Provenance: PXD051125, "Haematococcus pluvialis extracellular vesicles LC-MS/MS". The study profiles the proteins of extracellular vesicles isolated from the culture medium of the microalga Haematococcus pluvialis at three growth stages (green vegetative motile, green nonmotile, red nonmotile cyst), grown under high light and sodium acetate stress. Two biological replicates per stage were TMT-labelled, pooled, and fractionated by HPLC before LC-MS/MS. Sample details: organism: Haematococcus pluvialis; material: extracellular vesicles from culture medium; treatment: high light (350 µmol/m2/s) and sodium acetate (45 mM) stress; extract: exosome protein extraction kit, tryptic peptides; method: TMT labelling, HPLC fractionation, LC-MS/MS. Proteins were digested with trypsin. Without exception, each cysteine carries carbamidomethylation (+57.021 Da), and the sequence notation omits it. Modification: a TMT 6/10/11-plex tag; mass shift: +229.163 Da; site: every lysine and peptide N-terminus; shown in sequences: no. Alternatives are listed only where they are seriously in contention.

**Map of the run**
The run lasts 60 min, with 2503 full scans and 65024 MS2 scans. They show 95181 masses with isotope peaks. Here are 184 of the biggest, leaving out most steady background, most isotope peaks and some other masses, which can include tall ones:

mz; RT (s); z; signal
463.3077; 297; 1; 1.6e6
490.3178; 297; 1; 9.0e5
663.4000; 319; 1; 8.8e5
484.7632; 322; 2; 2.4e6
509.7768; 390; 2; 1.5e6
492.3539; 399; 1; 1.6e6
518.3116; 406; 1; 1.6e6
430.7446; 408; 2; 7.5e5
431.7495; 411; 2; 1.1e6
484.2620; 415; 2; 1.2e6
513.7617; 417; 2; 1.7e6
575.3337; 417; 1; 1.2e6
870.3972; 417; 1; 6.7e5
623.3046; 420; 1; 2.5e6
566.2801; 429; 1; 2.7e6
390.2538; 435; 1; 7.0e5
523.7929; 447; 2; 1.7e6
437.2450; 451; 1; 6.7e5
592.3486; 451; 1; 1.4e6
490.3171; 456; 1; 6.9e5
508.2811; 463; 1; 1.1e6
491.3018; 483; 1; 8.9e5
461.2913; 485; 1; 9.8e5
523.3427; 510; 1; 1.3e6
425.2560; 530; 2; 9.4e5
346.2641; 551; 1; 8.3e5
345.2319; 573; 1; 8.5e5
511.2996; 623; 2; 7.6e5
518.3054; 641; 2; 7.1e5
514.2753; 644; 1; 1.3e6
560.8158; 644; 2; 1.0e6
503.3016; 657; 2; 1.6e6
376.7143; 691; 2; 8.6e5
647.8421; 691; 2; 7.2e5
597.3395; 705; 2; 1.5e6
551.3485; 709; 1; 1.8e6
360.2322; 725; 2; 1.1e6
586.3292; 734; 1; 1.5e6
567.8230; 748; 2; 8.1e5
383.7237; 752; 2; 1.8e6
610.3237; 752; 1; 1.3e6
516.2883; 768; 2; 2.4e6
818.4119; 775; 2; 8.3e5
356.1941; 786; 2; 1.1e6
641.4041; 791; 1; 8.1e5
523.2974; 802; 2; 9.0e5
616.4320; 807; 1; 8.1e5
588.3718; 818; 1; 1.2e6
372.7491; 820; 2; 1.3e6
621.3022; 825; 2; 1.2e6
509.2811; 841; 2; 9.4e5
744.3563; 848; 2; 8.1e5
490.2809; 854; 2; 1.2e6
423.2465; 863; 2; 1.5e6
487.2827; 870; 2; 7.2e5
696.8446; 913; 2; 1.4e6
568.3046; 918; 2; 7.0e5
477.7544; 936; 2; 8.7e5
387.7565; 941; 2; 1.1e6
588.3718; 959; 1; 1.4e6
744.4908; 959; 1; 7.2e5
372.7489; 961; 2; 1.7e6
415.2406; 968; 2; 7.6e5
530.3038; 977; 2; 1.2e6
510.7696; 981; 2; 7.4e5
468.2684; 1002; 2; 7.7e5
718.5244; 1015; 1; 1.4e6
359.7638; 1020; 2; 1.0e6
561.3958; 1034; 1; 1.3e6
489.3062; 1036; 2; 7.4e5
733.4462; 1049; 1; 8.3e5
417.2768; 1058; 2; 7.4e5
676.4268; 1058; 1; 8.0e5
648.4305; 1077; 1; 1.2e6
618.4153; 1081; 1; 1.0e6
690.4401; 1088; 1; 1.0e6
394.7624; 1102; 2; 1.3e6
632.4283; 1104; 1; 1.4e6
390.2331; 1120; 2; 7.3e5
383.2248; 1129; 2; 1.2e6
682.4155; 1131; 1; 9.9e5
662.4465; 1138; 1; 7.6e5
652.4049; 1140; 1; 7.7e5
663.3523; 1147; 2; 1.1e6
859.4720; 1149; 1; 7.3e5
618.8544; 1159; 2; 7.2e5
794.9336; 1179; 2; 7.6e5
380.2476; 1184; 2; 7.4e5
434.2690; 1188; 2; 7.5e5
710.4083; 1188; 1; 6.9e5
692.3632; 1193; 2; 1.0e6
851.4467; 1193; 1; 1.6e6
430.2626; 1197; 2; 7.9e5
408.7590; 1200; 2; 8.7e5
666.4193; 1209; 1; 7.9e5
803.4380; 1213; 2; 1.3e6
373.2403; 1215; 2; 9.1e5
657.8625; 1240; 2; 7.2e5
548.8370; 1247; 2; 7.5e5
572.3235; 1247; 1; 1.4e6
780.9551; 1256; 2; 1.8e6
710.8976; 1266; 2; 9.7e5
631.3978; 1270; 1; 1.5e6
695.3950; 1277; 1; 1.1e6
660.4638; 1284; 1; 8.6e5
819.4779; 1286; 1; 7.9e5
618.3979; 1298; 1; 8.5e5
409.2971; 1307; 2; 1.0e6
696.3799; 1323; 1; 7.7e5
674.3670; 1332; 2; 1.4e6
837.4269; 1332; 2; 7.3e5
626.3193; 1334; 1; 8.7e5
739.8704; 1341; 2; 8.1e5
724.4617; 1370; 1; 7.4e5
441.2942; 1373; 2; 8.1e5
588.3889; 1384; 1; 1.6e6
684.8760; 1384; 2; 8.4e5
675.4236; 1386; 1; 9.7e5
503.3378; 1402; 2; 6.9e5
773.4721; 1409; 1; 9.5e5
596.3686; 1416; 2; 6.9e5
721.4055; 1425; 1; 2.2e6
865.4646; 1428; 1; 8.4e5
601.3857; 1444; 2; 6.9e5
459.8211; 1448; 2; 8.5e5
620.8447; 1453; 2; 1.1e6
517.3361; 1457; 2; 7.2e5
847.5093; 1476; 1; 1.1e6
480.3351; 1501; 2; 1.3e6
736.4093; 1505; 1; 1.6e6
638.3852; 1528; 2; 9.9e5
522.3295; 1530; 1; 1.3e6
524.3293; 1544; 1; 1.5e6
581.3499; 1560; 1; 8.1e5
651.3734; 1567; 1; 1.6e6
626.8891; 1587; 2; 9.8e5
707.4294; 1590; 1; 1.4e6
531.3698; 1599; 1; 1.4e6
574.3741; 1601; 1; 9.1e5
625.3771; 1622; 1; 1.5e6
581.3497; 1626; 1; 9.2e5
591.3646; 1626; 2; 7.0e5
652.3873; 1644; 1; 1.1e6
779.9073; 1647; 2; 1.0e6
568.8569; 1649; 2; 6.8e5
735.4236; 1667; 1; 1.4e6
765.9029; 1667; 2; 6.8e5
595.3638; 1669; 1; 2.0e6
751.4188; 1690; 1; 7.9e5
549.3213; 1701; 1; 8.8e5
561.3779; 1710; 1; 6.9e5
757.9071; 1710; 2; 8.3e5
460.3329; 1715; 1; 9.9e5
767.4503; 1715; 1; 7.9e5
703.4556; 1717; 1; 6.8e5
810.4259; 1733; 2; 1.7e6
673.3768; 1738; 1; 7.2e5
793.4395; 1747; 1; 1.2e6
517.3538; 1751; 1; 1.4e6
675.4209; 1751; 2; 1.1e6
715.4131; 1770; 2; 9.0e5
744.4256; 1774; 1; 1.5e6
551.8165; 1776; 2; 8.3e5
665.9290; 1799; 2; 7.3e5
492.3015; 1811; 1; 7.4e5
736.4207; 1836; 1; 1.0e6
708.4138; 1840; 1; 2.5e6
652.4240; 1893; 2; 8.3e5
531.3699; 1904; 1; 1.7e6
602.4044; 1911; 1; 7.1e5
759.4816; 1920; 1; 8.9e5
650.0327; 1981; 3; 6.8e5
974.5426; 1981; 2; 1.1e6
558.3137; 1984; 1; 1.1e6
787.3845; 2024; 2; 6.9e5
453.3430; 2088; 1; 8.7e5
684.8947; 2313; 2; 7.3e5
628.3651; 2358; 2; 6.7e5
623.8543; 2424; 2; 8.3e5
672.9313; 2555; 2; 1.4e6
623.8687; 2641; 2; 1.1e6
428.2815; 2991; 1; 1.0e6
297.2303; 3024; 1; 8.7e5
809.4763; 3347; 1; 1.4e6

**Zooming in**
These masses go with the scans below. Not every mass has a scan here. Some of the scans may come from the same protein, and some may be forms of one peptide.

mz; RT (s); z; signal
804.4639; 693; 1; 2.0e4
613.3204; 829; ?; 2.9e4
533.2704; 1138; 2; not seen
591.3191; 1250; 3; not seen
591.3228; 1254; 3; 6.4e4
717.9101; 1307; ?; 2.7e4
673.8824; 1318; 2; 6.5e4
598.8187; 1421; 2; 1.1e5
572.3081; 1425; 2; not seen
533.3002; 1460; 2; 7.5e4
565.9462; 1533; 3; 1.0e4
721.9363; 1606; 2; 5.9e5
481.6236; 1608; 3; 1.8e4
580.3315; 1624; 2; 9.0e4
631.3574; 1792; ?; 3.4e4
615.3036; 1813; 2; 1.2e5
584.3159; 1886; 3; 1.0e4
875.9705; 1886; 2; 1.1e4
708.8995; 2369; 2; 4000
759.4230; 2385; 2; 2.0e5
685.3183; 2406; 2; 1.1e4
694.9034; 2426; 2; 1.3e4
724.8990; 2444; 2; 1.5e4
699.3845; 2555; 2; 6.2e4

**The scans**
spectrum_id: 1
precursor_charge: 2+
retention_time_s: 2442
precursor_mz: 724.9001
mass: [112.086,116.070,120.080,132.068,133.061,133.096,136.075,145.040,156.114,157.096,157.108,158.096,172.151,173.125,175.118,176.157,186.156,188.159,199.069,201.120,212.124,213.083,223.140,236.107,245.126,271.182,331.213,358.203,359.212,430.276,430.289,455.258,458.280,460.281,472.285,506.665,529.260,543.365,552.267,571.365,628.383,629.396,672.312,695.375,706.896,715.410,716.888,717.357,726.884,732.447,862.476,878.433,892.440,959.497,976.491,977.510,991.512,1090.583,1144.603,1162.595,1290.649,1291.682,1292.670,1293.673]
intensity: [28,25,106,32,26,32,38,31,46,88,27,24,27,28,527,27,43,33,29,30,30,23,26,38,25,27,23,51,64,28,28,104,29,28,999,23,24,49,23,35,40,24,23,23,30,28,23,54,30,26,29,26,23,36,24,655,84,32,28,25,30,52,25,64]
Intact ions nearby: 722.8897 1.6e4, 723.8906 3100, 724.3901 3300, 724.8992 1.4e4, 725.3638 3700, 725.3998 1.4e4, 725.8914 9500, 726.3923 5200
Peaks accounted for: imm(R-NH3) at 112.086, imm(F) at 120.080, y1-H2O+ at 157.108, y1+ at 175.118, internal-SL at 201.120, a1+ at 331.213, y3-NH3+ at 358.203, b1+ at 359.212, a2+ at 430.289, y4-NH3+ at 455.258, b2+ at 458.280, y4+ at 472.285, a3+ at 543.365, b3+ at 571.365, b4+ at 628.383, b5+ at 715.410, y6-NH3+ at 717.357, b6+ at 862.476, y8+ at 878.433, b7-H2O+ at 959.497, b7+ at 977.510, y9+ at 991.512, y10+ at 1090.583
Peptide call: EVLGSFDPSLR
Certainty: 0.99
Protein: Pyr_redox_2 domain-containing protein (HaLaN_19480, A0A699ZHJ4, Haematococcus lacustris)

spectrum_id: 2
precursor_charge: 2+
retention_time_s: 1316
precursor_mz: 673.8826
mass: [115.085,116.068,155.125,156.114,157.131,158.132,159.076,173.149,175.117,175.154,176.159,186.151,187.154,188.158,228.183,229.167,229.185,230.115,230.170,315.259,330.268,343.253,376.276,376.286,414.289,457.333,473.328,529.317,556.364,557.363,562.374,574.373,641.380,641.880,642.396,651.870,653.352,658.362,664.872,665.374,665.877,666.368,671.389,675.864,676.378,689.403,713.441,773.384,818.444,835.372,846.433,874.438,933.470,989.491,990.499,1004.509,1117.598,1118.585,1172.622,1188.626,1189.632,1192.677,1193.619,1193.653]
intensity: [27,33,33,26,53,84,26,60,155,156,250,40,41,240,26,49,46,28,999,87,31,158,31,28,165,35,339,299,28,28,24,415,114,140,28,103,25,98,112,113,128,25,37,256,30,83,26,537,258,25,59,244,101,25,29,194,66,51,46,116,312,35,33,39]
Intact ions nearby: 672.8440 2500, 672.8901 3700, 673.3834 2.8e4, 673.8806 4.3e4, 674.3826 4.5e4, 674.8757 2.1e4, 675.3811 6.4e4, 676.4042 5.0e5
Peaks accounted for: intact tag at 230.170, a1+ at 315.259, b1+ at 343.253, y1+ at 376.276, b2+ at 414.289, y2+ at 473.328, b3+ at 529.317, y3-H2O+ at 556.364, y3+ at 574.373, b4+ at 658.362, parent-H2O++ at 664.872, parent-NH3++ at 665.374, parent-NH3++ isotope at 665.877, y4-H2O+ at 671.389, y4+ at 689.403, b5+ at 773.384, y5+ at 818.444, a6+ at 846.433, b6+ at 874.438, y6+ at 933.470, y7+ at 1004.509
Peptide call: LADEDTPK
Certainty: 0.99
Protein: Mannosyl-oligosaccharide glucosidase (HaLaN_00752, A0A699Y7L5, Haematococcus lacustris)

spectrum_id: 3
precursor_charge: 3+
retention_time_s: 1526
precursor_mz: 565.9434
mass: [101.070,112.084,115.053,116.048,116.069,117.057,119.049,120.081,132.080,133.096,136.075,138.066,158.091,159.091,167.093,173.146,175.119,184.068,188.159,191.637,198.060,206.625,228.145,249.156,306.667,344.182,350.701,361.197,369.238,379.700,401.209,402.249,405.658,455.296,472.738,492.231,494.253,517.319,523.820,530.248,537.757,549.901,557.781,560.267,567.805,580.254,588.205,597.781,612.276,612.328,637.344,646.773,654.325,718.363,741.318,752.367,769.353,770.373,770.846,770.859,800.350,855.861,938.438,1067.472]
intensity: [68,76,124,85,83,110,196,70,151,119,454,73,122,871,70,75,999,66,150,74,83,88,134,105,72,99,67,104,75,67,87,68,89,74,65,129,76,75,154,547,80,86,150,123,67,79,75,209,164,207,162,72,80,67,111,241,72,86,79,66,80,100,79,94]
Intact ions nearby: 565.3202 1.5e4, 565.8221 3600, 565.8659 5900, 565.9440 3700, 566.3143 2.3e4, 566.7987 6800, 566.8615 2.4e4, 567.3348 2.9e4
Peaks accounted for: imm(Q) at 101.070, imm(Y) at 136.075, y1-NH3+ at 158.091, imm(W) at 159.091, y1+ at 175.119, b2-NH3++ at 249.156, b3-NH3++ at 306.667, y2+ at 361.197, b4++ at 379.700, b6++ at 472.738, b7++ at 530.248, parent-NH3+++ at 560.267, b3-NH3+ at 612.328, y4+ at 637.344, y10-H2O++ at 646.773, y5+ at 752.367, y7+ at 938.438, y8+ at 1067.472
Peptide call: RQDEADDYIWR
Certainty: 0.98
Protein: AIG1-type G domain-containing protein (HaLaN_16896, A0A699ZCN3, Haematococcus lacustris)

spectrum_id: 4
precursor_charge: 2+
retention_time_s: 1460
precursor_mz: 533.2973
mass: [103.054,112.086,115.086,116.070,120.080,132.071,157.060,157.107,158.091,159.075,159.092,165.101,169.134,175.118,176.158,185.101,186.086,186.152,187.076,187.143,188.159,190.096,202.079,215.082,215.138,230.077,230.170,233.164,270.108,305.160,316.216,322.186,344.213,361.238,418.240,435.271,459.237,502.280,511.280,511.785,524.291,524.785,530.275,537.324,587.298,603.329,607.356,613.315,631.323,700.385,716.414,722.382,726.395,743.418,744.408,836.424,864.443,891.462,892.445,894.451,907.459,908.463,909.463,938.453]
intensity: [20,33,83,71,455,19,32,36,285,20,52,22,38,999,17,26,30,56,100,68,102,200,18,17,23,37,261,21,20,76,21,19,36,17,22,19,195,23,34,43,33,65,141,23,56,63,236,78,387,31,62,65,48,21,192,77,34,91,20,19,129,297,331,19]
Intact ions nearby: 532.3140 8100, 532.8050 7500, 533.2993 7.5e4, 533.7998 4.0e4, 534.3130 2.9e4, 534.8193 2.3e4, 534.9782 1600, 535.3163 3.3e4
Peaks accounted for: imm(R-NH3) at 112.086, imm(F) at 120.080, y1-H2O+ at 157.107, y1-NH3+ at 158.091, y1-NH3+ isotope at 159.092, y1+ at 175.118, internal-TI-CO at 187.143, internal-TI at 215.138, intact tag at 230.170, y2-NH3+ at 305.160, a1+ at 316.216, y2+ at 322.186, b1+ at 344.213, y3-NH3+ at 418.240, y3+ at 435.271, b2+ at 459.237, a3+ at 502.280, parent-H2O++ at 524.291, parent-NH3++ at 524.785, b3+ at 530.275, a4+ at 603.329, y5+ at 607.356, b4-H2O+ at 613.315, b4+ at 631.323, a5+ at 716.414, y6+ at 722.382, b5-H2O+ at 726.395, b5+ at 744.408, b6+ at 891.462
Peptide call: NDATIFR
Certainty: 0.99
Protein: TRASH domain-containing protein (HaLaN_27261, A0A6A0A866, Haematococcus lacustris)

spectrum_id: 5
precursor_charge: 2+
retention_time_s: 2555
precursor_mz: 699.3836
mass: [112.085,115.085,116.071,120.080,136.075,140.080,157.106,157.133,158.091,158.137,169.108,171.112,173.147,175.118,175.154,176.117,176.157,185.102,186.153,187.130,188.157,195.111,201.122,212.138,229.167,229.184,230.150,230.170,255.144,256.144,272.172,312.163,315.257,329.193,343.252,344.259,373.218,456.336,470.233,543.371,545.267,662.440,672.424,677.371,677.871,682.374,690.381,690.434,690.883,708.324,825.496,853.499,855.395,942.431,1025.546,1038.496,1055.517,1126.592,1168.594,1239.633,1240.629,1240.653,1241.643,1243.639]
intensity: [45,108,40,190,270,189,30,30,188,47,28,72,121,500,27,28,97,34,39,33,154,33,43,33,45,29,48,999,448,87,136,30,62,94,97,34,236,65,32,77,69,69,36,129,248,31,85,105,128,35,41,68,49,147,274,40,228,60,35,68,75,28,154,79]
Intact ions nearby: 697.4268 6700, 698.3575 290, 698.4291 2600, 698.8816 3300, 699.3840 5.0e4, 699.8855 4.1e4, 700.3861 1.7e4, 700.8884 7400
Peaks accounted for: imm(R-NH3) at 112.085, imm(F) at 120.080, imm(Y) at 136.075, y1-H2O+ at 157.106, y1-NH3+ at 158.091, y1+ at 175.118, internal-LS at 201.122, intact tag at 230.170, y2-NH3+ at 255.144, y2+ at 272.172, a1+ at 315.257, b1+ at 343.252, y3+ at 373.218, b2+ at 456.336, y4-H2O+ at 470.233, b3+ at 543.371, y5+ at 545.267, a4+ at 662.440, b4-H2O+ at 672.424, parent-H2O++ at 690.381, b4+ at 690.434, parent-H2O++ isotope at 690.883, y6+ at 708.324, b5+ at 853.499, y7+ at 855.395, y8+ at 942.431, b7+ at 1025.546, y9-NH3+ at 1038.496, y9+ at 1055.517, b8+ at 1126.592
Peptide call: ILSFYGDTPR
Certainty: 0.99
Protein: 1-hydroxy-2-methyl-2-(E)-butenyl 4-diphosphate synthase (HaLaN_18253, A0A699ZIW8, Haematococcus lacustris)

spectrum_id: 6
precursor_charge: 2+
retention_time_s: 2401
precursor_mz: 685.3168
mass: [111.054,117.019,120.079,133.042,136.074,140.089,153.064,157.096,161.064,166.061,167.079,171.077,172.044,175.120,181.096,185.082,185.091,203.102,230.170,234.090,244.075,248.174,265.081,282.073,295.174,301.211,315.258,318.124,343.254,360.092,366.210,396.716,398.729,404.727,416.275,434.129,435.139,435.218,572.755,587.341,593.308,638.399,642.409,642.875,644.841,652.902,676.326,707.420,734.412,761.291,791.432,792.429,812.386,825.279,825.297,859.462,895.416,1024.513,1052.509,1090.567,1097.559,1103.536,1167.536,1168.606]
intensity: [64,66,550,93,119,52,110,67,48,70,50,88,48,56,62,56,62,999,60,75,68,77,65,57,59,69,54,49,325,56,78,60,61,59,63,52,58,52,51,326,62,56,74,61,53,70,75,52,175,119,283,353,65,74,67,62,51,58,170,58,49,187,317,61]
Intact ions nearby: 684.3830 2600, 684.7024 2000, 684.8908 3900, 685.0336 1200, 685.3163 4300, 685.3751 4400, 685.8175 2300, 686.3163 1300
Peaks accounted for: imm(F) at 120.079, imm(C(cam)) at 133.042, y2-H2O+ at 185.091, y2+ at 203.102, intact tag at 230.170, a1+ at 315.258, b1+ at 343.254, b3+ at 587.341, b4+ at 734.412, b5+ at 791.432, a7+ at 1024.513, b7+ at 1052.509, b8-CH4SO+ at 1103.536, b8+ at 1167.536
Peptide call: LPM(+15.99)FGCTDPS
Certainty: 0.99
Protein: Ribulose bisphosphate carboxylase small subunit, chloroplastic (RBCS, A0A699ZSV4, Haematococcus lacustris)

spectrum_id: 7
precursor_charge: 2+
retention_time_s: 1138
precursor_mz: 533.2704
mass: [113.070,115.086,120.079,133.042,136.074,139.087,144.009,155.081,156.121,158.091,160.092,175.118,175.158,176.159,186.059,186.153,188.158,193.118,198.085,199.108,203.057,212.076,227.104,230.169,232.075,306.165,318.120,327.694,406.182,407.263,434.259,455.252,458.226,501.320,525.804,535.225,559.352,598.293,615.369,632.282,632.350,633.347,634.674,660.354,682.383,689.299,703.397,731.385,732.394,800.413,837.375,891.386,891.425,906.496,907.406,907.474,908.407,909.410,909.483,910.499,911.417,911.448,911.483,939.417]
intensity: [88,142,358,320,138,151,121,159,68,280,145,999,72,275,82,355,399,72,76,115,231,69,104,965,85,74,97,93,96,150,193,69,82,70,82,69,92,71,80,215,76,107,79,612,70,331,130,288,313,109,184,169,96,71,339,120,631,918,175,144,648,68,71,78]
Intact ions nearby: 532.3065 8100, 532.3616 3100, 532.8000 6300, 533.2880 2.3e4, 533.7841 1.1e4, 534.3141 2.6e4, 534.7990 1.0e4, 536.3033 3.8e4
Peaks accounted for: imm(F) at 120.079, imm(C(cam)) at 133.042, y1-NH3+ at 158.091, y1+ at 175.118, intact tag at 230.169, y2-NH3+ at 318.120, y3+ at 406.182, b2+ at 434.259, y4+ at 535.225, y5+ at 632.282, b4+ at 660.354, y6+ at 689.299, a5+ at 703.397, b5+ at 731.385, b6+ at 891.425
Peptide call: FGPEACR
Certainty: 0.85
Protein: 1-hydroxy-2-methyl-2-(E)-butenyl 4-diphosphate synthase (HaLaN_18253, A0A699ZIW8, Haematococcus lacustris)

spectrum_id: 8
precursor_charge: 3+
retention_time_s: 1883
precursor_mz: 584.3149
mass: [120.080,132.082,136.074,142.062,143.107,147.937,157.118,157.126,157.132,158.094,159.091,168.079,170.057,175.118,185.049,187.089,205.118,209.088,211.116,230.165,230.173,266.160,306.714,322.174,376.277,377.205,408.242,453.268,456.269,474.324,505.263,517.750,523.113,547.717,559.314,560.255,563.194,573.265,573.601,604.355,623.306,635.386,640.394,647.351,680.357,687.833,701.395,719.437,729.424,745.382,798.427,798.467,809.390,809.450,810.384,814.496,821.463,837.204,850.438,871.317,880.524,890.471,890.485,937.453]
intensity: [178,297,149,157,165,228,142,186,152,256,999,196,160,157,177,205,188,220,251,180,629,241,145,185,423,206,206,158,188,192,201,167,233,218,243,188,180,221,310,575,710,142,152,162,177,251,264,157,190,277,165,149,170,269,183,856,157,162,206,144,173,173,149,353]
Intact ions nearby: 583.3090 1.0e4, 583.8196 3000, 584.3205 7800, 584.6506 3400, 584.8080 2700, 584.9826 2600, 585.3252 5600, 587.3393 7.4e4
Peaks accounted for: imm(W) at 159.091, y1+ at 376.277, b1+ at 377.205, b3-CH4SO+ at 559.314, y3+ at 604.355, b3+ at 623.306, b4+ at 809.390, y5+ at 814.496, b5+ at 937.453
Peptide call: M(+15.99)M(+15.99)VWQPINNK
Certainty: 0.99
Protein: Ribulose bisphosphate carboxylase small subunit, chloroplastic (RBCS, A0A699ZSV4, Haematococcus lacustris)

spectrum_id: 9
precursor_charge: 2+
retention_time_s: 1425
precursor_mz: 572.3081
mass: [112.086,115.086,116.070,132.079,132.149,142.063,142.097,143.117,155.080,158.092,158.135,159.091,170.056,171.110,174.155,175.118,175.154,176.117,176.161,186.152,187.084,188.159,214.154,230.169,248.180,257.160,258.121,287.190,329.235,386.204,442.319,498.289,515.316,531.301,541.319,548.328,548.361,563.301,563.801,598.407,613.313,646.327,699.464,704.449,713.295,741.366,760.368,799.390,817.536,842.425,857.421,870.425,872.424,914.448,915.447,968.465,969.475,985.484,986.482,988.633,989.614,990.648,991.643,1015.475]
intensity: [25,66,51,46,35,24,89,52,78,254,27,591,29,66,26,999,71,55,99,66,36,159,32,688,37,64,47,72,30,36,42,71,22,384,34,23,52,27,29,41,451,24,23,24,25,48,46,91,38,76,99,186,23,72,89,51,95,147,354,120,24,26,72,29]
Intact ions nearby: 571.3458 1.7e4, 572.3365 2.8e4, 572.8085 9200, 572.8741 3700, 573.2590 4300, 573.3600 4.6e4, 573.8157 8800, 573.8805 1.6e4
Peaks accounted for: imm(R-NH3) at 112.086, internal-AV-CO at 143.117, internal-PG at 155.080, y1-NH3+ at 158.092, imm(W) at 159.091, internal-AV at 171.110, y1+ at 175.118, intact tag at 230.169, y2-NH3+ at 257.160, internal-WA at 258.121, b1+ at 287.190, b4+ at 498.289, y4+ at 531.301, parent-H2O++ at 563.301, parent-H2O++ isotope at 563.801, b5+ at 613.313, y5+ at 646.327, y7+ at 760.368, b6+ at 799.390, y8+ at 857.421, b7+ at 870.425
Peptide call: GPGGDWAVR
Certainty: 0.99
Protein: Mannosyl-oligosaccharide glucosidase (HaLaN_00752, A0A699Y7L5, Haematococcus lacustris)

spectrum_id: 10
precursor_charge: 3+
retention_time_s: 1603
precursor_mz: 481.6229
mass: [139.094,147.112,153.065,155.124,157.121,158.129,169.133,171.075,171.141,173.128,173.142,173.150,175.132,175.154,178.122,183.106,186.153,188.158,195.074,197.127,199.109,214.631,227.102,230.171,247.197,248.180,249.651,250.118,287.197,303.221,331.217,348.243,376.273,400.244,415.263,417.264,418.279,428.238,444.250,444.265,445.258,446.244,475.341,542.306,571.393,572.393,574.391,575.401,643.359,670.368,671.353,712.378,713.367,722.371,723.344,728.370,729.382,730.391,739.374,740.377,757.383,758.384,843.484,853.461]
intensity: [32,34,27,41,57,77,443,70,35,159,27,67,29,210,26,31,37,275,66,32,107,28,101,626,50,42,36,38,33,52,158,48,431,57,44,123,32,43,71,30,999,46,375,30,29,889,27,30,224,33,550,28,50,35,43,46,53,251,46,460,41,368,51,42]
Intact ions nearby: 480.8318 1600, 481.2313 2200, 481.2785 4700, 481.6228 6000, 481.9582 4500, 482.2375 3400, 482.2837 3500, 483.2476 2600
Peaks accounted for: internal-PV-CO at 169.133, internal-PV at 197.127, internal-PE-CO at 199.109, internal-PE at 227.102, intact tag at 230.171, a1+ at 303.221, b1+ at 331.217, y1+ at 376.273, a2+ at 417.264, b2+ at 445.258, y2+ at 475.341, b3+ at 542.306, y3+ at 572.393, a4+ at 643.359, b4+ at 671.353, a5+ at 730.391, b5-H2O+ at 740.377, b5+ at 758.384, b6-H2O+ at 853.461
Peptide call: TNPESIPVK
Certainty: 0.99
Protein: Ribosomal protein L32 (rpl32, A0A0S2ID46, Haematococcus lacustris)

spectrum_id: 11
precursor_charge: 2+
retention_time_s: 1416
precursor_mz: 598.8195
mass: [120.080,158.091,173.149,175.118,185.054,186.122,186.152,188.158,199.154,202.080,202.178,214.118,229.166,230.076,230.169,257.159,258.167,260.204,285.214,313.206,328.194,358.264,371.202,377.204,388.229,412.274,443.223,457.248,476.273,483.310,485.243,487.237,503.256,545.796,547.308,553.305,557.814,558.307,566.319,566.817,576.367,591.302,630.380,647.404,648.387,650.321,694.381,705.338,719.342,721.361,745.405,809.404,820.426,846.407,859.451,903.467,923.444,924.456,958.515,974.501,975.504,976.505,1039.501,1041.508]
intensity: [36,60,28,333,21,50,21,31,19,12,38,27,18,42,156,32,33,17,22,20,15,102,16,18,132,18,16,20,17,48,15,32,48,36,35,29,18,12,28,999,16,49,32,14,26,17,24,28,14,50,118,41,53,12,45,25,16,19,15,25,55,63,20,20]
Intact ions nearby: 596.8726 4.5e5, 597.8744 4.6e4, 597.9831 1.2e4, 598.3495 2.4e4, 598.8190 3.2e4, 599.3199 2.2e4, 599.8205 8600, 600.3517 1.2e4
Peaks accounted for: imm(F) at 120.080, y1-NH3+ at 158.091, y1+ at 175.118, intact tag at 230.169, y2-NH3+ at 257.159, y3-NH3+ at 371.202, b1+ at 377.204, y3+ at 388.229, b2-CH4SO+ at 412.274, b2+ at 476.273, b3-CH4SO+ at 483.310, y4-H2O+ at 485.243, y4+ at 503.256, b3+ at 547.308, parent-CH4SO++ at 566.817, b4-CH4SO+ at 630.380, y5+ at 650.321, b4+ at 694.381, y6+ at 721.361, b5-CH4SO+ at 745.405, b5+ at 809.404, y7+ at 820.426, b6-CH4SO+ at 859.451, b6+ at 923.444, b6+ isotope at 924.456, b7-CH4SO+ at 958.515
Peptide call: M(+15.99)VAFDNVR
Certainty: 0.99
Protein: Ribulose bisphosphate carboxylase small subunit, chloroplastic (RBCS, A0A699ZSV4, Haematococcus lacustris)

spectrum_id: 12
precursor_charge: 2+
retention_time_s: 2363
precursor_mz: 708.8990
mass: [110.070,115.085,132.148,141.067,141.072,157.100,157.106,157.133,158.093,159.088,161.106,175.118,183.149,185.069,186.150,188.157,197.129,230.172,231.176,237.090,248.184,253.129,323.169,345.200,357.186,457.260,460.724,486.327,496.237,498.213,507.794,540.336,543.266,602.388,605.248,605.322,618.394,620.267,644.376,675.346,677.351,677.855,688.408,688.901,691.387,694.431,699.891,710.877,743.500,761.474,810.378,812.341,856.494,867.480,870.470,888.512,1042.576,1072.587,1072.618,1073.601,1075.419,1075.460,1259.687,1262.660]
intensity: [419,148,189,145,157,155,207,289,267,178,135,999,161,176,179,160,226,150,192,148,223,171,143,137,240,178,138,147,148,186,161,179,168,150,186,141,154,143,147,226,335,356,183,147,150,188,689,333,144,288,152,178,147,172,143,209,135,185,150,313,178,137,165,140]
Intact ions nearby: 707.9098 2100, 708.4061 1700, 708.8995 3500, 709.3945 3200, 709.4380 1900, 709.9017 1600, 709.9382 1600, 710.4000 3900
Peaks accounted for: y1-H2O+ at 157.106, y1-NH3+ at 158.093, y1+ at 175.118, b1+ at 345.200, internal-LTEI at 457.260, y5+ at 605.322, parent-H2O++ at 699.891, y8+ at 888.512, b8+ at 1042.576, y10+ at 1072.587
Peptide call: DPSAVLTEISR
Certainty: 0.98
Protein: Ribulose bisphosphate carboxylase small subunit, chloroplastic (RBCS, A0A699ZSV4, Haematococcus lacustris)

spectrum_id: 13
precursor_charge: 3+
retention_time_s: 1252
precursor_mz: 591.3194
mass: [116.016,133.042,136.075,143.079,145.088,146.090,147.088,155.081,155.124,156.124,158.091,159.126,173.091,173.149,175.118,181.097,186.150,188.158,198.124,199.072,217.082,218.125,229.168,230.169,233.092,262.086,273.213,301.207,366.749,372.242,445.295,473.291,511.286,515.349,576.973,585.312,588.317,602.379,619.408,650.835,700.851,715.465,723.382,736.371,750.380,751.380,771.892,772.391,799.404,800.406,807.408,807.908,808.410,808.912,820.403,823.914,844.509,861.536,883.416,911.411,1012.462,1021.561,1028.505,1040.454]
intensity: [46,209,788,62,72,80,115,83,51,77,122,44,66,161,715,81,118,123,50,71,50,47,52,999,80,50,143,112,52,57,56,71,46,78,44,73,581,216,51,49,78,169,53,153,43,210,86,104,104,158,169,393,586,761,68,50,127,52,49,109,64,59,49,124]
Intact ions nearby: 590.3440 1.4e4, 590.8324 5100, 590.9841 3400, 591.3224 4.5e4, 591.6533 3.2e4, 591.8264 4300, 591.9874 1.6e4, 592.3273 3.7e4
Peaks accounted for: imm(C(cam)) at 133.042, imm(Y) at 136.075, internal-AT-H2O at 155.081, y1-NH3+ at 158.091, internal-AT at 173.091, y1+ at 175.118, internal-TD-H2O at 199.072, internal-TD at 217.082, intact tag at 230.169, a1+ at 273.213, b1+ at 301.207, y4++ at 366.749, b2+ at 372.242, a3+ at 445.295, b3+ at 473.291, y6++ at 511.286, y2-NH3+ at 515.349, parent-H2O+++ at 585.312, b4+ at 588.317, y3-NH3+ at 602.379, y3+ at 619.408, y9++ at 700.851, y4-NH3+ at 715.465, a5+ at 723.382, y10++ at 736.371, b5+ at 751.380, y5-NH3+ at 844.509, y5+ at 861.536, a6+ at 883.416, b6+ at 911.411, a7+ at 1012.462, y6+ at 1021.561, b7+ at 1040.454
Peptide call: AATDYCELSKR
Certainty: 0.99
Protein: Ribulose bisphosphate carboxylase small subunit, chloroplastic (RBCS, A0A699ZSV4, Haematococcus lacustris)

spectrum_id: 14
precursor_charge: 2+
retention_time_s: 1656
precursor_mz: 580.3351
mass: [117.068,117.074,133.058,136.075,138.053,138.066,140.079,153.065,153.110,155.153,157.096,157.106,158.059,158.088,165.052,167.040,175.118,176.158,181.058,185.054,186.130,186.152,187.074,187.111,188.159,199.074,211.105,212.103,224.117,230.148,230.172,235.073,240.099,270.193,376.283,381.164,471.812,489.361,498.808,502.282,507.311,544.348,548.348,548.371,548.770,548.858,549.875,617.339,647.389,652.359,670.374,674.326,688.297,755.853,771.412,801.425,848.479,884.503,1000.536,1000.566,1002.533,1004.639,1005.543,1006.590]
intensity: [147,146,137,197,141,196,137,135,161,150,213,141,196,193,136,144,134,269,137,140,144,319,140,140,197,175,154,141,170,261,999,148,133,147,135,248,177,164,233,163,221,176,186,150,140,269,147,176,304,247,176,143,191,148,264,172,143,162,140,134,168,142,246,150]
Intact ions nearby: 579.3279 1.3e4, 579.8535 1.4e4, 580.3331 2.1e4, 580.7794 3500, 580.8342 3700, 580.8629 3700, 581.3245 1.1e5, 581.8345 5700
Peaks accounted for: -
Peptide call: unassigned

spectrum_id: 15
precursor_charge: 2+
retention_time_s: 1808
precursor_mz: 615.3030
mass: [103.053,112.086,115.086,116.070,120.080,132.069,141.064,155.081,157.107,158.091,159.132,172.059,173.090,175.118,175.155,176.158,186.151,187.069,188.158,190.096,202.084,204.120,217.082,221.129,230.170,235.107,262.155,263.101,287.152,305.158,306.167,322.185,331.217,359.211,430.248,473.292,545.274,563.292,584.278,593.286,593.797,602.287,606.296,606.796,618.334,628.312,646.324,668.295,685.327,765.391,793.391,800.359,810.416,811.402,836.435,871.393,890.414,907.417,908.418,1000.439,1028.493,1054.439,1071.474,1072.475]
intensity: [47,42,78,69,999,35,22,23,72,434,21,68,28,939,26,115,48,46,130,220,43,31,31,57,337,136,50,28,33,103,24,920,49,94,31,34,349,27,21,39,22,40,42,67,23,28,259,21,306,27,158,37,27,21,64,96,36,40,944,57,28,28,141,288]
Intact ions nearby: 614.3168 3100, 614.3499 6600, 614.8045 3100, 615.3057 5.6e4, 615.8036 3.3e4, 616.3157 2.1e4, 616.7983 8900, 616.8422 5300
Peaks accounted for: imm(R-NH3) at 112.086, imm(F) at 120.080, y1-H2O+ at 157.107, y1-NH3+ at 158.091, y1+ at 175.118, internal-AD at 187.069, internal-DT at 217.082, intact tag at 230.170, internal-FD-CO at 235.107, internal-FD at 263.101, y2-NH3+ at 305.158, y2+ at 322.185, a1+ at 331.217, b1+ at 359.211, b2+ at 430.248, b3+ at 545.274, y4+ at 584.278, parent-H2O++ at 606.296, parent-NH3++ at 606.796, b4-H2O+ at 628.312, b4+ at 646.324, y5-NH3+ at 668.295, y5+ at 685.327, a5+ at 765.391, b5+ at 793.391, y6+ at 800.359, y7+ at 871.393, b6-H2O+ at 890.414, b6+ at 908.418
Peptide call: EADTFDFR
Certainty: 0.99
Protein: 1-hydroxy-2-methyl-2-(E)-butenyl 4-diphosphate synthase (HaLaN_18253, A0A699ZIW8, Haematococcus lacustris)

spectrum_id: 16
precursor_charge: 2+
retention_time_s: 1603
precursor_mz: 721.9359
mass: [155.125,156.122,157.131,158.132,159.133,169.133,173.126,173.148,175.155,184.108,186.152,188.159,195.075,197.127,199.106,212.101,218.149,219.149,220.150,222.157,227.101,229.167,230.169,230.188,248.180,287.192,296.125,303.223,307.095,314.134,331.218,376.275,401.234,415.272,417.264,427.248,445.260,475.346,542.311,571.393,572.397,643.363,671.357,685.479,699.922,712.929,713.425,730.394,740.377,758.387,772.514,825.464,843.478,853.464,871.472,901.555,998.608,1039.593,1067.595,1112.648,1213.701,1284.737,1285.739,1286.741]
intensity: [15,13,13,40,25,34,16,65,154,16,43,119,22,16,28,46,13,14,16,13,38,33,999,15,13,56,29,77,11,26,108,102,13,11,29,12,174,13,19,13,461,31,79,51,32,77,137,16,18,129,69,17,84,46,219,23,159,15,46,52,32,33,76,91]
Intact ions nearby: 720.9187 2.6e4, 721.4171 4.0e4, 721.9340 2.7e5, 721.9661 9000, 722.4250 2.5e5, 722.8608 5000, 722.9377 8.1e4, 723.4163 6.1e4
Same neutral mass as scan 10, at another charge and at about the same time. Shared peaks include scan 10's b1+, b2+, b3+, b4+, b5+, y1+, y2+ and y3+.
Peaks accounted for: internal-PV-CO at 169.133, internal-NP-CO at 184.108, internal-PV at 197.127, internal-PE-CO at 199.106, internal-NP at 212.101, internal-PE at 227.101, intact tag at 230.169, internal-PES-H2O at 296.125, a1+ at 303.223, internal-PES at 314.134, b1+ at 331.218, y1+ at 376.275, a2+ at 417.264, b2-H2O+ at 427.248, b2+ at 445.260, y2+ at 475.346, b3+ at 542.311, y3+ at 572.397, a4+ at 643.363, b4+ at 671.357, y4+ at 685.479, parent-H2O++ at 712.929, parent-NH3++ at 713.425, a5+ at 730.394, b5-H2O+ at 740.377, b5+ at 758.387, y5+ at 772.514, a6+ at 843.478, b6-H2O+ at 853.464, b6+ at 871.472, y6+ at 901.555, y7+ at 998.608, a8+ at 1039.593, b8+ at 1067.595, y8+ at 1112.648
Peptide call: TNPESIPVK
Certainty: 0.99
Protein: Ribosomal protein L32 (rpl32, A0A0S2ID46, Haematococcus lacustris)

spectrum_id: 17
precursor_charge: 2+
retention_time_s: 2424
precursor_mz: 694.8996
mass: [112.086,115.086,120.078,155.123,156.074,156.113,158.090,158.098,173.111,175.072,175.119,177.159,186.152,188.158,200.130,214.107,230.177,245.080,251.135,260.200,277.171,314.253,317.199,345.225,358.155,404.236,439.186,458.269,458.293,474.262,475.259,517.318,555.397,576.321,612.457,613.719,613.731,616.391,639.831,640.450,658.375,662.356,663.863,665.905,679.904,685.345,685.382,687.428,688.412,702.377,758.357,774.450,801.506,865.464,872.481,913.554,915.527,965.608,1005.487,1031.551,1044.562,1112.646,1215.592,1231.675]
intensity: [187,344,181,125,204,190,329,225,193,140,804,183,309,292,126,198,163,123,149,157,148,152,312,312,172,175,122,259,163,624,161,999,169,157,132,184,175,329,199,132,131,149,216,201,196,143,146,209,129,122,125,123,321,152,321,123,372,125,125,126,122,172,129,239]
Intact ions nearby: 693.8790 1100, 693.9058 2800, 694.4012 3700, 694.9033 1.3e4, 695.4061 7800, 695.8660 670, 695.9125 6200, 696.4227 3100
Peaks accounted for: imm(R-NH3) at 112.086, y1-NH3+ at 158.090, y1+ at 175.119, b1+ at 317.199, y3+ at 345.225, b2+ at 404.236, y4+ at 474.262, b3+ at 517.318, b4+ at 616.391, y6-NH3+ at 685.345, b5+ at 687.428, y6+ at 702.377, y8+ at 872.481, b7+ at 915.527, b8+ at 1044.562
Peptide call: SSLVALDELGR
Certainty: 0.99
Protein: DNA mismatch repair protein (HaLaN_26582, A0A6A0A6H8, Haematococcus lacustris)

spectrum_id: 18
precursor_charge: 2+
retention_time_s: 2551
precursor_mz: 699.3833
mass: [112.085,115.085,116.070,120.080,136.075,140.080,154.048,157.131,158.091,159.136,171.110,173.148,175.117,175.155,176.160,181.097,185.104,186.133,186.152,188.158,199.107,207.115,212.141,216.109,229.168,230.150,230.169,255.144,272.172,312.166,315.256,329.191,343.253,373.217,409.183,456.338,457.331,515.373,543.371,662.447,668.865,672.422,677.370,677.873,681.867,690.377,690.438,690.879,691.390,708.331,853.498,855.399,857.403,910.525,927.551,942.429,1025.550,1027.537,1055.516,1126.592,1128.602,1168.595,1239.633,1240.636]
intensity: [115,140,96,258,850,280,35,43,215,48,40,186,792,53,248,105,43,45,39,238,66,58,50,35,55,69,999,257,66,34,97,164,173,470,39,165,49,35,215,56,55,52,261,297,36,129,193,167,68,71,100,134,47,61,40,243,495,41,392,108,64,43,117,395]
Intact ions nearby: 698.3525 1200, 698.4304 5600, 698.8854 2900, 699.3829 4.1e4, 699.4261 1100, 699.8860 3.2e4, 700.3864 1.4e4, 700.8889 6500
Same precursor as scan 5 and at about the same time. The peaks in common include scan 5's b8+, y1+, y2+, y3+, y6+, y7+, y8+ and y9+.
Peaks accounted for: imm(F) at 120.080, imm(Y) at 136.075, y1-NH3+ at 158.091, y1+ at 175.117, internal-TP-H2O at 181.097, internal-TP at 199.107, intact tag at 230.169, y2-NH3+ at 255.144, y2+ at 272.172, a1+ at 315.256, b1+ at 343.253, y3+ at 373.217, b2+ at 456.338, a3+ at 515.373, b3+ at 543.371, a4+ at 662.447, b4-H2O+ at 672.422, parent-H2O++ at 690.377, b4+ at 690.438, parent-NH3++ at 690.879, y6+ at 708.331, b5+ at 853.498, y7+ at 855.399, b6+ at 910.525, y8+ at 942.429, b7+ at 1025.550, y9+ at 1055.516, b8+ at 1126.592
Peptide call: ILSFYGDTPR
Certainty: 0.99
Protein: 1-hydroxy-2-methyl-2-(E)-butenyl 4-diphosphate synthase (HaLaN_18253, A0A699ZIW8, Haematococcus lacustris)

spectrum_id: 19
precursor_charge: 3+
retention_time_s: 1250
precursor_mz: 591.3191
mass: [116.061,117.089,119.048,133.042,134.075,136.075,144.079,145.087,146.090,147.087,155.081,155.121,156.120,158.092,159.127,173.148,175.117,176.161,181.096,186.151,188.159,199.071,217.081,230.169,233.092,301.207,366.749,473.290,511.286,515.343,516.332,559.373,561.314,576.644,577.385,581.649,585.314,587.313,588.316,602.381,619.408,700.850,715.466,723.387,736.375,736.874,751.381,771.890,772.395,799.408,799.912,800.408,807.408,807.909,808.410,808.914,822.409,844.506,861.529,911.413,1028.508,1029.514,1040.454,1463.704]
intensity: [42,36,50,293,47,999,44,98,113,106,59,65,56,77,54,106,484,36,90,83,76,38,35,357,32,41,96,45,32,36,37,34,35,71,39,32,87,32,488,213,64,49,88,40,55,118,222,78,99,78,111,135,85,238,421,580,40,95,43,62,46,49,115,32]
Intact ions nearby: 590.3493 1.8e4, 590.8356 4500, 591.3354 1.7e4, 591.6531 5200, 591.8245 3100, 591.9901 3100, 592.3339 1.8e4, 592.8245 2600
The same precursor as scan 13 and at about the same time. Shared peaks include that scan's b7+, y1+, y3+, y4++, y5+, y6++, y9++ and y10++.
Peaks accounted for: imm(C(cam)) at 133.042, imm(Y) at 136.075, y1-NH3+ at 158.092, y1+ at 175.117, internal-TD-H2O at 199.071, internal-TD at 217.081, intact tag at 230.169, b1+ at 301.207, y4++ at 366.749, b3+ at 473.290, y6++ at 511.286, y2-NH3+ at 515.343, parent-H2O+++ at 585.314, b4+ at 588.316, y3-NH3+ at 602.381, y3+ at 619.408, y9++ at 700.850, y4-NH3+ at 715.466, a5+ at 723.387, y10++ at 736.375, b5+ at 751.381, b10++ at 799.408, b10++ isotope at 799.912, b10++ 2nd isotope at 800.408, y5-NH3+ at 844.506, y5+ at 861.529, b6+ at 911.413, b7+ at 1040.454
Peptide call: AATDYCELSKR
Certainty: 0.99
Protein: Ribulose bisphosphate carboxylase small subunit, chloroplastic (RBCS, A0A699ZSV4, Haematococcus lacustris)

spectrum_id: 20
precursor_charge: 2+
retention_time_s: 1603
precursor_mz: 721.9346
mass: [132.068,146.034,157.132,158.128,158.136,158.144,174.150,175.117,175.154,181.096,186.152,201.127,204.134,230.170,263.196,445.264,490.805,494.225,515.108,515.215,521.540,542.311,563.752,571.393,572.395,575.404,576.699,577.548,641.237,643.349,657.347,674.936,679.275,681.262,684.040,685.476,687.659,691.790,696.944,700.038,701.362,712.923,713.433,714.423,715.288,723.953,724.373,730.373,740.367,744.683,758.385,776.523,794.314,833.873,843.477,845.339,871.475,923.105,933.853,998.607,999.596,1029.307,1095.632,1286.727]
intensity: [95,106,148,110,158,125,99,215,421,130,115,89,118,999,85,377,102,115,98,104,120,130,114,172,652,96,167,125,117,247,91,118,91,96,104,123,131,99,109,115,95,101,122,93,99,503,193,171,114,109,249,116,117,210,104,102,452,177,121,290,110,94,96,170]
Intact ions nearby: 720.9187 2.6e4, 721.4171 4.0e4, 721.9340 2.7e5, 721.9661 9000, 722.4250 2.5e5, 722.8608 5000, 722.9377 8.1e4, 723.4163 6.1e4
The same precursor as scan 16 and at about the same time. Recurring here: that scan's b2+, b3+, b5+, b6+, y3+, y4+ and y7+.
Peaks accounted for: intact tag at 230.170, b2+ at 445.264, y7-H2O++ at 490.805, b3+ at 542.311, y3+ at 572.395, y4+ at 685.476, parent-H2O++ at 712.923, b5-H2O+ at 740.367, b5+ at 758.385, a6+ at 843.477, b6+ at 871.475, y7+ at 998.607, y8-NH3+ at 1095.632
Peptide call: TNPESIPVK
Certainty: 0.95
Protein: Ribosomal protein L32 (rpl32, A0A0S2ID46, Haematococcus lacustris)

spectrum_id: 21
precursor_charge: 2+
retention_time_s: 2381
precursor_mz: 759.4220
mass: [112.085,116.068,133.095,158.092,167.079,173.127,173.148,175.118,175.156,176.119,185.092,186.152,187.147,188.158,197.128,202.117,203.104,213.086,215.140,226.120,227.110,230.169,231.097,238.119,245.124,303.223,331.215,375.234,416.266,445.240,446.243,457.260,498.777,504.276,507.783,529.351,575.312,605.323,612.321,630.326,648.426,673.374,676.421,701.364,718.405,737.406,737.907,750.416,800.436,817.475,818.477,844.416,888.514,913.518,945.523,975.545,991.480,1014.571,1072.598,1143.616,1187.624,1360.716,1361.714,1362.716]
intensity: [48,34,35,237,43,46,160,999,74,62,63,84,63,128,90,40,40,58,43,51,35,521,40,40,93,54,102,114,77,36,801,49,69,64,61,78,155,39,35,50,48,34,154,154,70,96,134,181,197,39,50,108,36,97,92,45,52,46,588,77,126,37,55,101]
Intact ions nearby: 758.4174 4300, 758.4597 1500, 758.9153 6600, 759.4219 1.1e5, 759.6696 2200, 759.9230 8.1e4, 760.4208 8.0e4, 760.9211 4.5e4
Relative to scan 12, the neutral mass is about 101.05 Da heavier. The peaks in common include that scan's y1+, y5+, y8+ and y10+. Shifted by that mass: scan 12's b1+ to 446.243 (b2+ here), b8+ to 1143.616 (b9+ here).
Peaks accounted for: imm(R-NH3) at 112.085, y1-NH3+ at 158.092, internal-PS-H2O at 167.079, y1+ at 175.118, y1+ isotope at 176.119, internal-PS at 185.092, internal-LT-H2O at 197.128, internal-TE-CO at 203.104, internal-DP at 213.086, internal-LT at 215.140, intact tag at 230.169, internal-TE at 231.097, y2-NH3+ at 245.124, a1+ at 303.223, b1+ at 331.215, y3+ at 375.234, b2+ at 446.243, y4+ at 504.276, y5+ at 605.323, b4-H2O+ at 612.321, b4+ at 630.326, a5+ at 673.374, b5+ at 701.364, y6+ at 718.405, parent-H2O++ at 750.416, b6+ at 800.436, y7+ at 817.475, y8+ at 888.514, b7+ at 913.518, y9+ at 975.545, b8+ at 1014.571, y10+ at 1072.598, b9+ at 1143.616, y11+ at 1187.624
Peptide call: TDPSAVLTEISR
Certainty: 0.99
Protein: Ribulose bisphosphate carboxylase small subunit, chloroplastic (RBCS, A0A699ZSV4, Haematococcus lacustris)

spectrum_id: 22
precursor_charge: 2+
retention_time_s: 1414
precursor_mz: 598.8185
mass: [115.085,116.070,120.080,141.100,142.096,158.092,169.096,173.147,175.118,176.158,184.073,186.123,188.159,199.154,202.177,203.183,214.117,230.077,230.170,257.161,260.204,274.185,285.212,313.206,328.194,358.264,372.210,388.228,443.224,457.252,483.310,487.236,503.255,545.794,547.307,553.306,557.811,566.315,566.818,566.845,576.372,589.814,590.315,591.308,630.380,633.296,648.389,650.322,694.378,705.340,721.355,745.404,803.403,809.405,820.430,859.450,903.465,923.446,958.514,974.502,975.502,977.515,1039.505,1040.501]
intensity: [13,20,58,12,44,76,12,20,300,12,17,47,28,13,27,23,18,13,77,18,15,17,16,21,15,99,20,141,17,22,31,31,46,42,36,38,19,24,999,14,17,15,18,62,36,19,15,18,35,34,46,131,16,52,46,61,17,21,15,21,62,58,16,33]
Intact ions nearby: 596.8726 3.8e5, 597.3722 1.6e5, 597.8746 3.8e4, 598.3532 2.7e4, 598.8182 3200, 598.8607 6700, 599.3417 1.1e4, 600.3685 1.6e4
The same precursor as scan 11 and at about the same time. Shared peaks include scan 11's b5+, b6+, y1+, y3+, y4+, y5+, y6+ and y7+.
Peaks accounted for: imm(F) at 120.080, y1-NH3+ at 158.092, y1+ at 175.118, intact tag at 230.170, y2-NH3+ at 257.161, y2+ at 274.185, y3+ at 388.228, b3-CH4SO+ at 483.310, y4+ at 503.255, b3+ at 547.307, parent-CH4SO++ at 566.818, parent-H2O++ at 589.814, parent-H2O++ isotope at 590.315, b4-CH4SO+ at 630.380, y5-NH3+ at 633.296, y5+ at 650.322, b4+ at 694.378, y6+ at 721.355, b5-CH4SO+ at 745.404, y7-NH3+ at 803.403, b5+ at 809.405, y7+ at 820.430, b6-CH4SO+ at 859.450, b6+ at 923.446, b7-CH4SO+ at 958.514
Peptide call: M(+15.99)VAFDNVR
Certainty: 0.99
Protein: Ribulose bisphosphate carboxylase small subunit, chloroplastic (RBCS, A0A699ZSV4, Haematococcus lacustris)

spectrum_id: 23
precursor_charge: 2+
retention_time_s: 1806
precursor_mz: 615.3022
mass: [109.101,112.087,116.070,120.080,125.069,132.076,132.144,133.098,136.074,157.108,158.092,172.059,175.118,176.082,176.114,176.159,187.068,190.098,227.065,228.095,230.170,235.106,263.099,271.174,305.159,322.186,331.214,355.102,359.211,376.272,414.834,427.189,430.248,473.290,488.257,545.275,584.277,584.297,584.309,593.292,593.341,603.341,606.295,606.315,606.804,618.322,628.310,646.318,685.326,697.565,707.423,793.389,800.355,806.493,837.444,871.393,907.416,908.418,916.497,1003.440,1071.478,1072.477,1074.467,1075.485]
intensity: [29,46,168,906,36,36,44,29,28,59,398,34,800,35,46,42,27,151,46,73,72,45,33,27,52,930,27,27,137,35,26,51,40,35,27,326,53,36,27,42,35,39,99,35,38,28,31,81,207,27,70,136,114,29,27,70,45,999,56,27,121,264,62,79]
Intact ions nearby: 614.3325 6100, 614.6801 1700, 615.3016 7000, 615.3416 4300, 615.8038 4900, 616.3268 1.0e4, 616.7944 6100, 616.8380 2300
The same precursor as scan 15 and at about the same time. The peaks in common include that scan's b5+, b6+, y1+, y2+, y4+, y5+, y6+ and y7+.
Peaks accounted for: imm(R-NH3) at 112.087, imm(F) at 120.080, y1-H2O+ at 157.108, y1-NH3+ at 158.092, y1+ at 175.118, intact tag at 230.170, y2-NH3+ at 305.159, y2+ at 322.186, a1+ at 331.214, b1+ at 359.211, y7-H2O++ at 427.189, b2+ at 430.248, b3+ at 545.275, y4+ at 584.277, parent-H2O++ at 606.295, b4-H2O+ at 628.310, b4+ at 646.318, y5+ at 685.326, b5+ at 793.389, y6+ at 800.355, y7+ at 871.393, b6+ at 908.418
Peptide call: EADTFDFR
Certainty: 0.99
Protein: 1-hydroxy-2-methyl-2-(E)-butenyl 4-diphosphate synthase (HaLaN_18253, A0A699ZIW8, Haematococcus lacustris)

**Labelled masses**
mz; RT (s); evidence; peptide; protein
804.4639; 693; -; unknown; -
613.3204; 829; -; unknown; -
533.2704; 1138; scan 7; FGPEACR; 1-hydroxy-2-methyl-2-(E)-butenyl 4-diphosphate synthase (A0A699ZIW8)
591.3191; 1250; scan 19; AATDYCELSKR; RBCS
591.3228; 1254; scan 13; AATDYCELSKR; RBCS
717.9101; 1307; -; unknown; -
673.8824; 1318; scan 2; LADEDTPK; Mannosyl-oligosaccharide glucosidase (A0A699Y7L5)
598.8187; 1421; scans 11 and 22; M(+15.99)VAFDNVR; RBCS
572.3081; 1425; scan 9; GPGGDWAVR; Mannosyl-oligosaccharide glucosidase (A0A699Y7L5)
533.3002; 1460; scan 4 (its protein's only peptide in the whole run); NDATIFR; TRASH domain-containing protein (A0A6A0A866) (rests on one peptide)
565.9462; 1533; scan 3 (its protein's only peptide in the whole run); RQDEADDYIWR; AIG1-type G domain-containing protein (A0A699ZCN3) (rests on one peptide)
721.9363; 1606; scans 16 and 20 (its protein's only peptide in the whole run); TNPESIPVK; rpl32 (rests on one peptide)
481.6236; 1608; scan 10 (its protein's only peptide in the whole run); TNPESIPVK; rpl32 (rests on one peptide)
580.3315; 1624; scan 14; unknown; -
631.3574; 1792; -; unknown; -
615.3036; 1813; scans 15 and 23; EADTFDFR; 1-hydroxy-2-methyl-2-(E)-butenyl 4-diphosphate synthase (A0A699ZIW8)
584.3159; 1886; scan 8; M(+15.99)M(+15.99)VWQPINNK; RBCS
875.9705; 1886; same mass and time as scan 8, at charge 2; M(+15.99)M(+15.99)VWQPINNK; RBCS
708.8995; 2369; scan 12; DPSAVLTEISR; RBCS
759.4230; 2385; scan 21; TDPSAVLTEISR; RBCS
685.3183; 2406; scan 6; LPM(+15.99)FGCTDPS; RBCS
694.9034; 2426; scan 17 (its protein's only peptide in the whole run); SSLVALDELGR; DNA mismatch repair protein (A0A6A0A6H8) (rests on one peptide)
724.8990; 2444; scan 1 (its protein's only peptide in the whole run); EVLGSFDPSLR; Pyr_redox_2 domain-containing protein (A0A699ZHJ4) (rests on one peptide)
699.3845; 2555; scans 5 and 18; ILSFYGDTPR; 1-hydroxy-2-methyl-2-(E)-butenyl 4-diphosphate synthase (A0A699ZIW8)

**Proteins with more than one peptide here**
- Scans 2 and 9: 2 peptides of Mannosyl-oligosaccharide glucosidase (HaLaN_00752, A0A699Y7L5, Haematococcus lacustris). These scans cover residues 125-133 and 156-163 of its 273 residues.
- Scans 5, 7, 15, 18 and 23: 3 peptides of 1-hydroxy-2-methyl-2-(E)-butenyl 4-diphosphate synthase (HaLaN_18253, A0A699ZIW8, Haematococcus lacustris). These scans cover residues 254-263, 403-410 and 587-593 of its 725 residues.
- Scans 6, 8, 11, 12, 13, 19, 21 and 22: 6 peptides of Ribulose bisphosphate carboxylase small subunit, chloroplastic (RBCS, A0A699ZSV4, Haematococcus lacustris). These scans cover residues 47-56, 124-141, 153-160 and 174-184 of its 187 residues.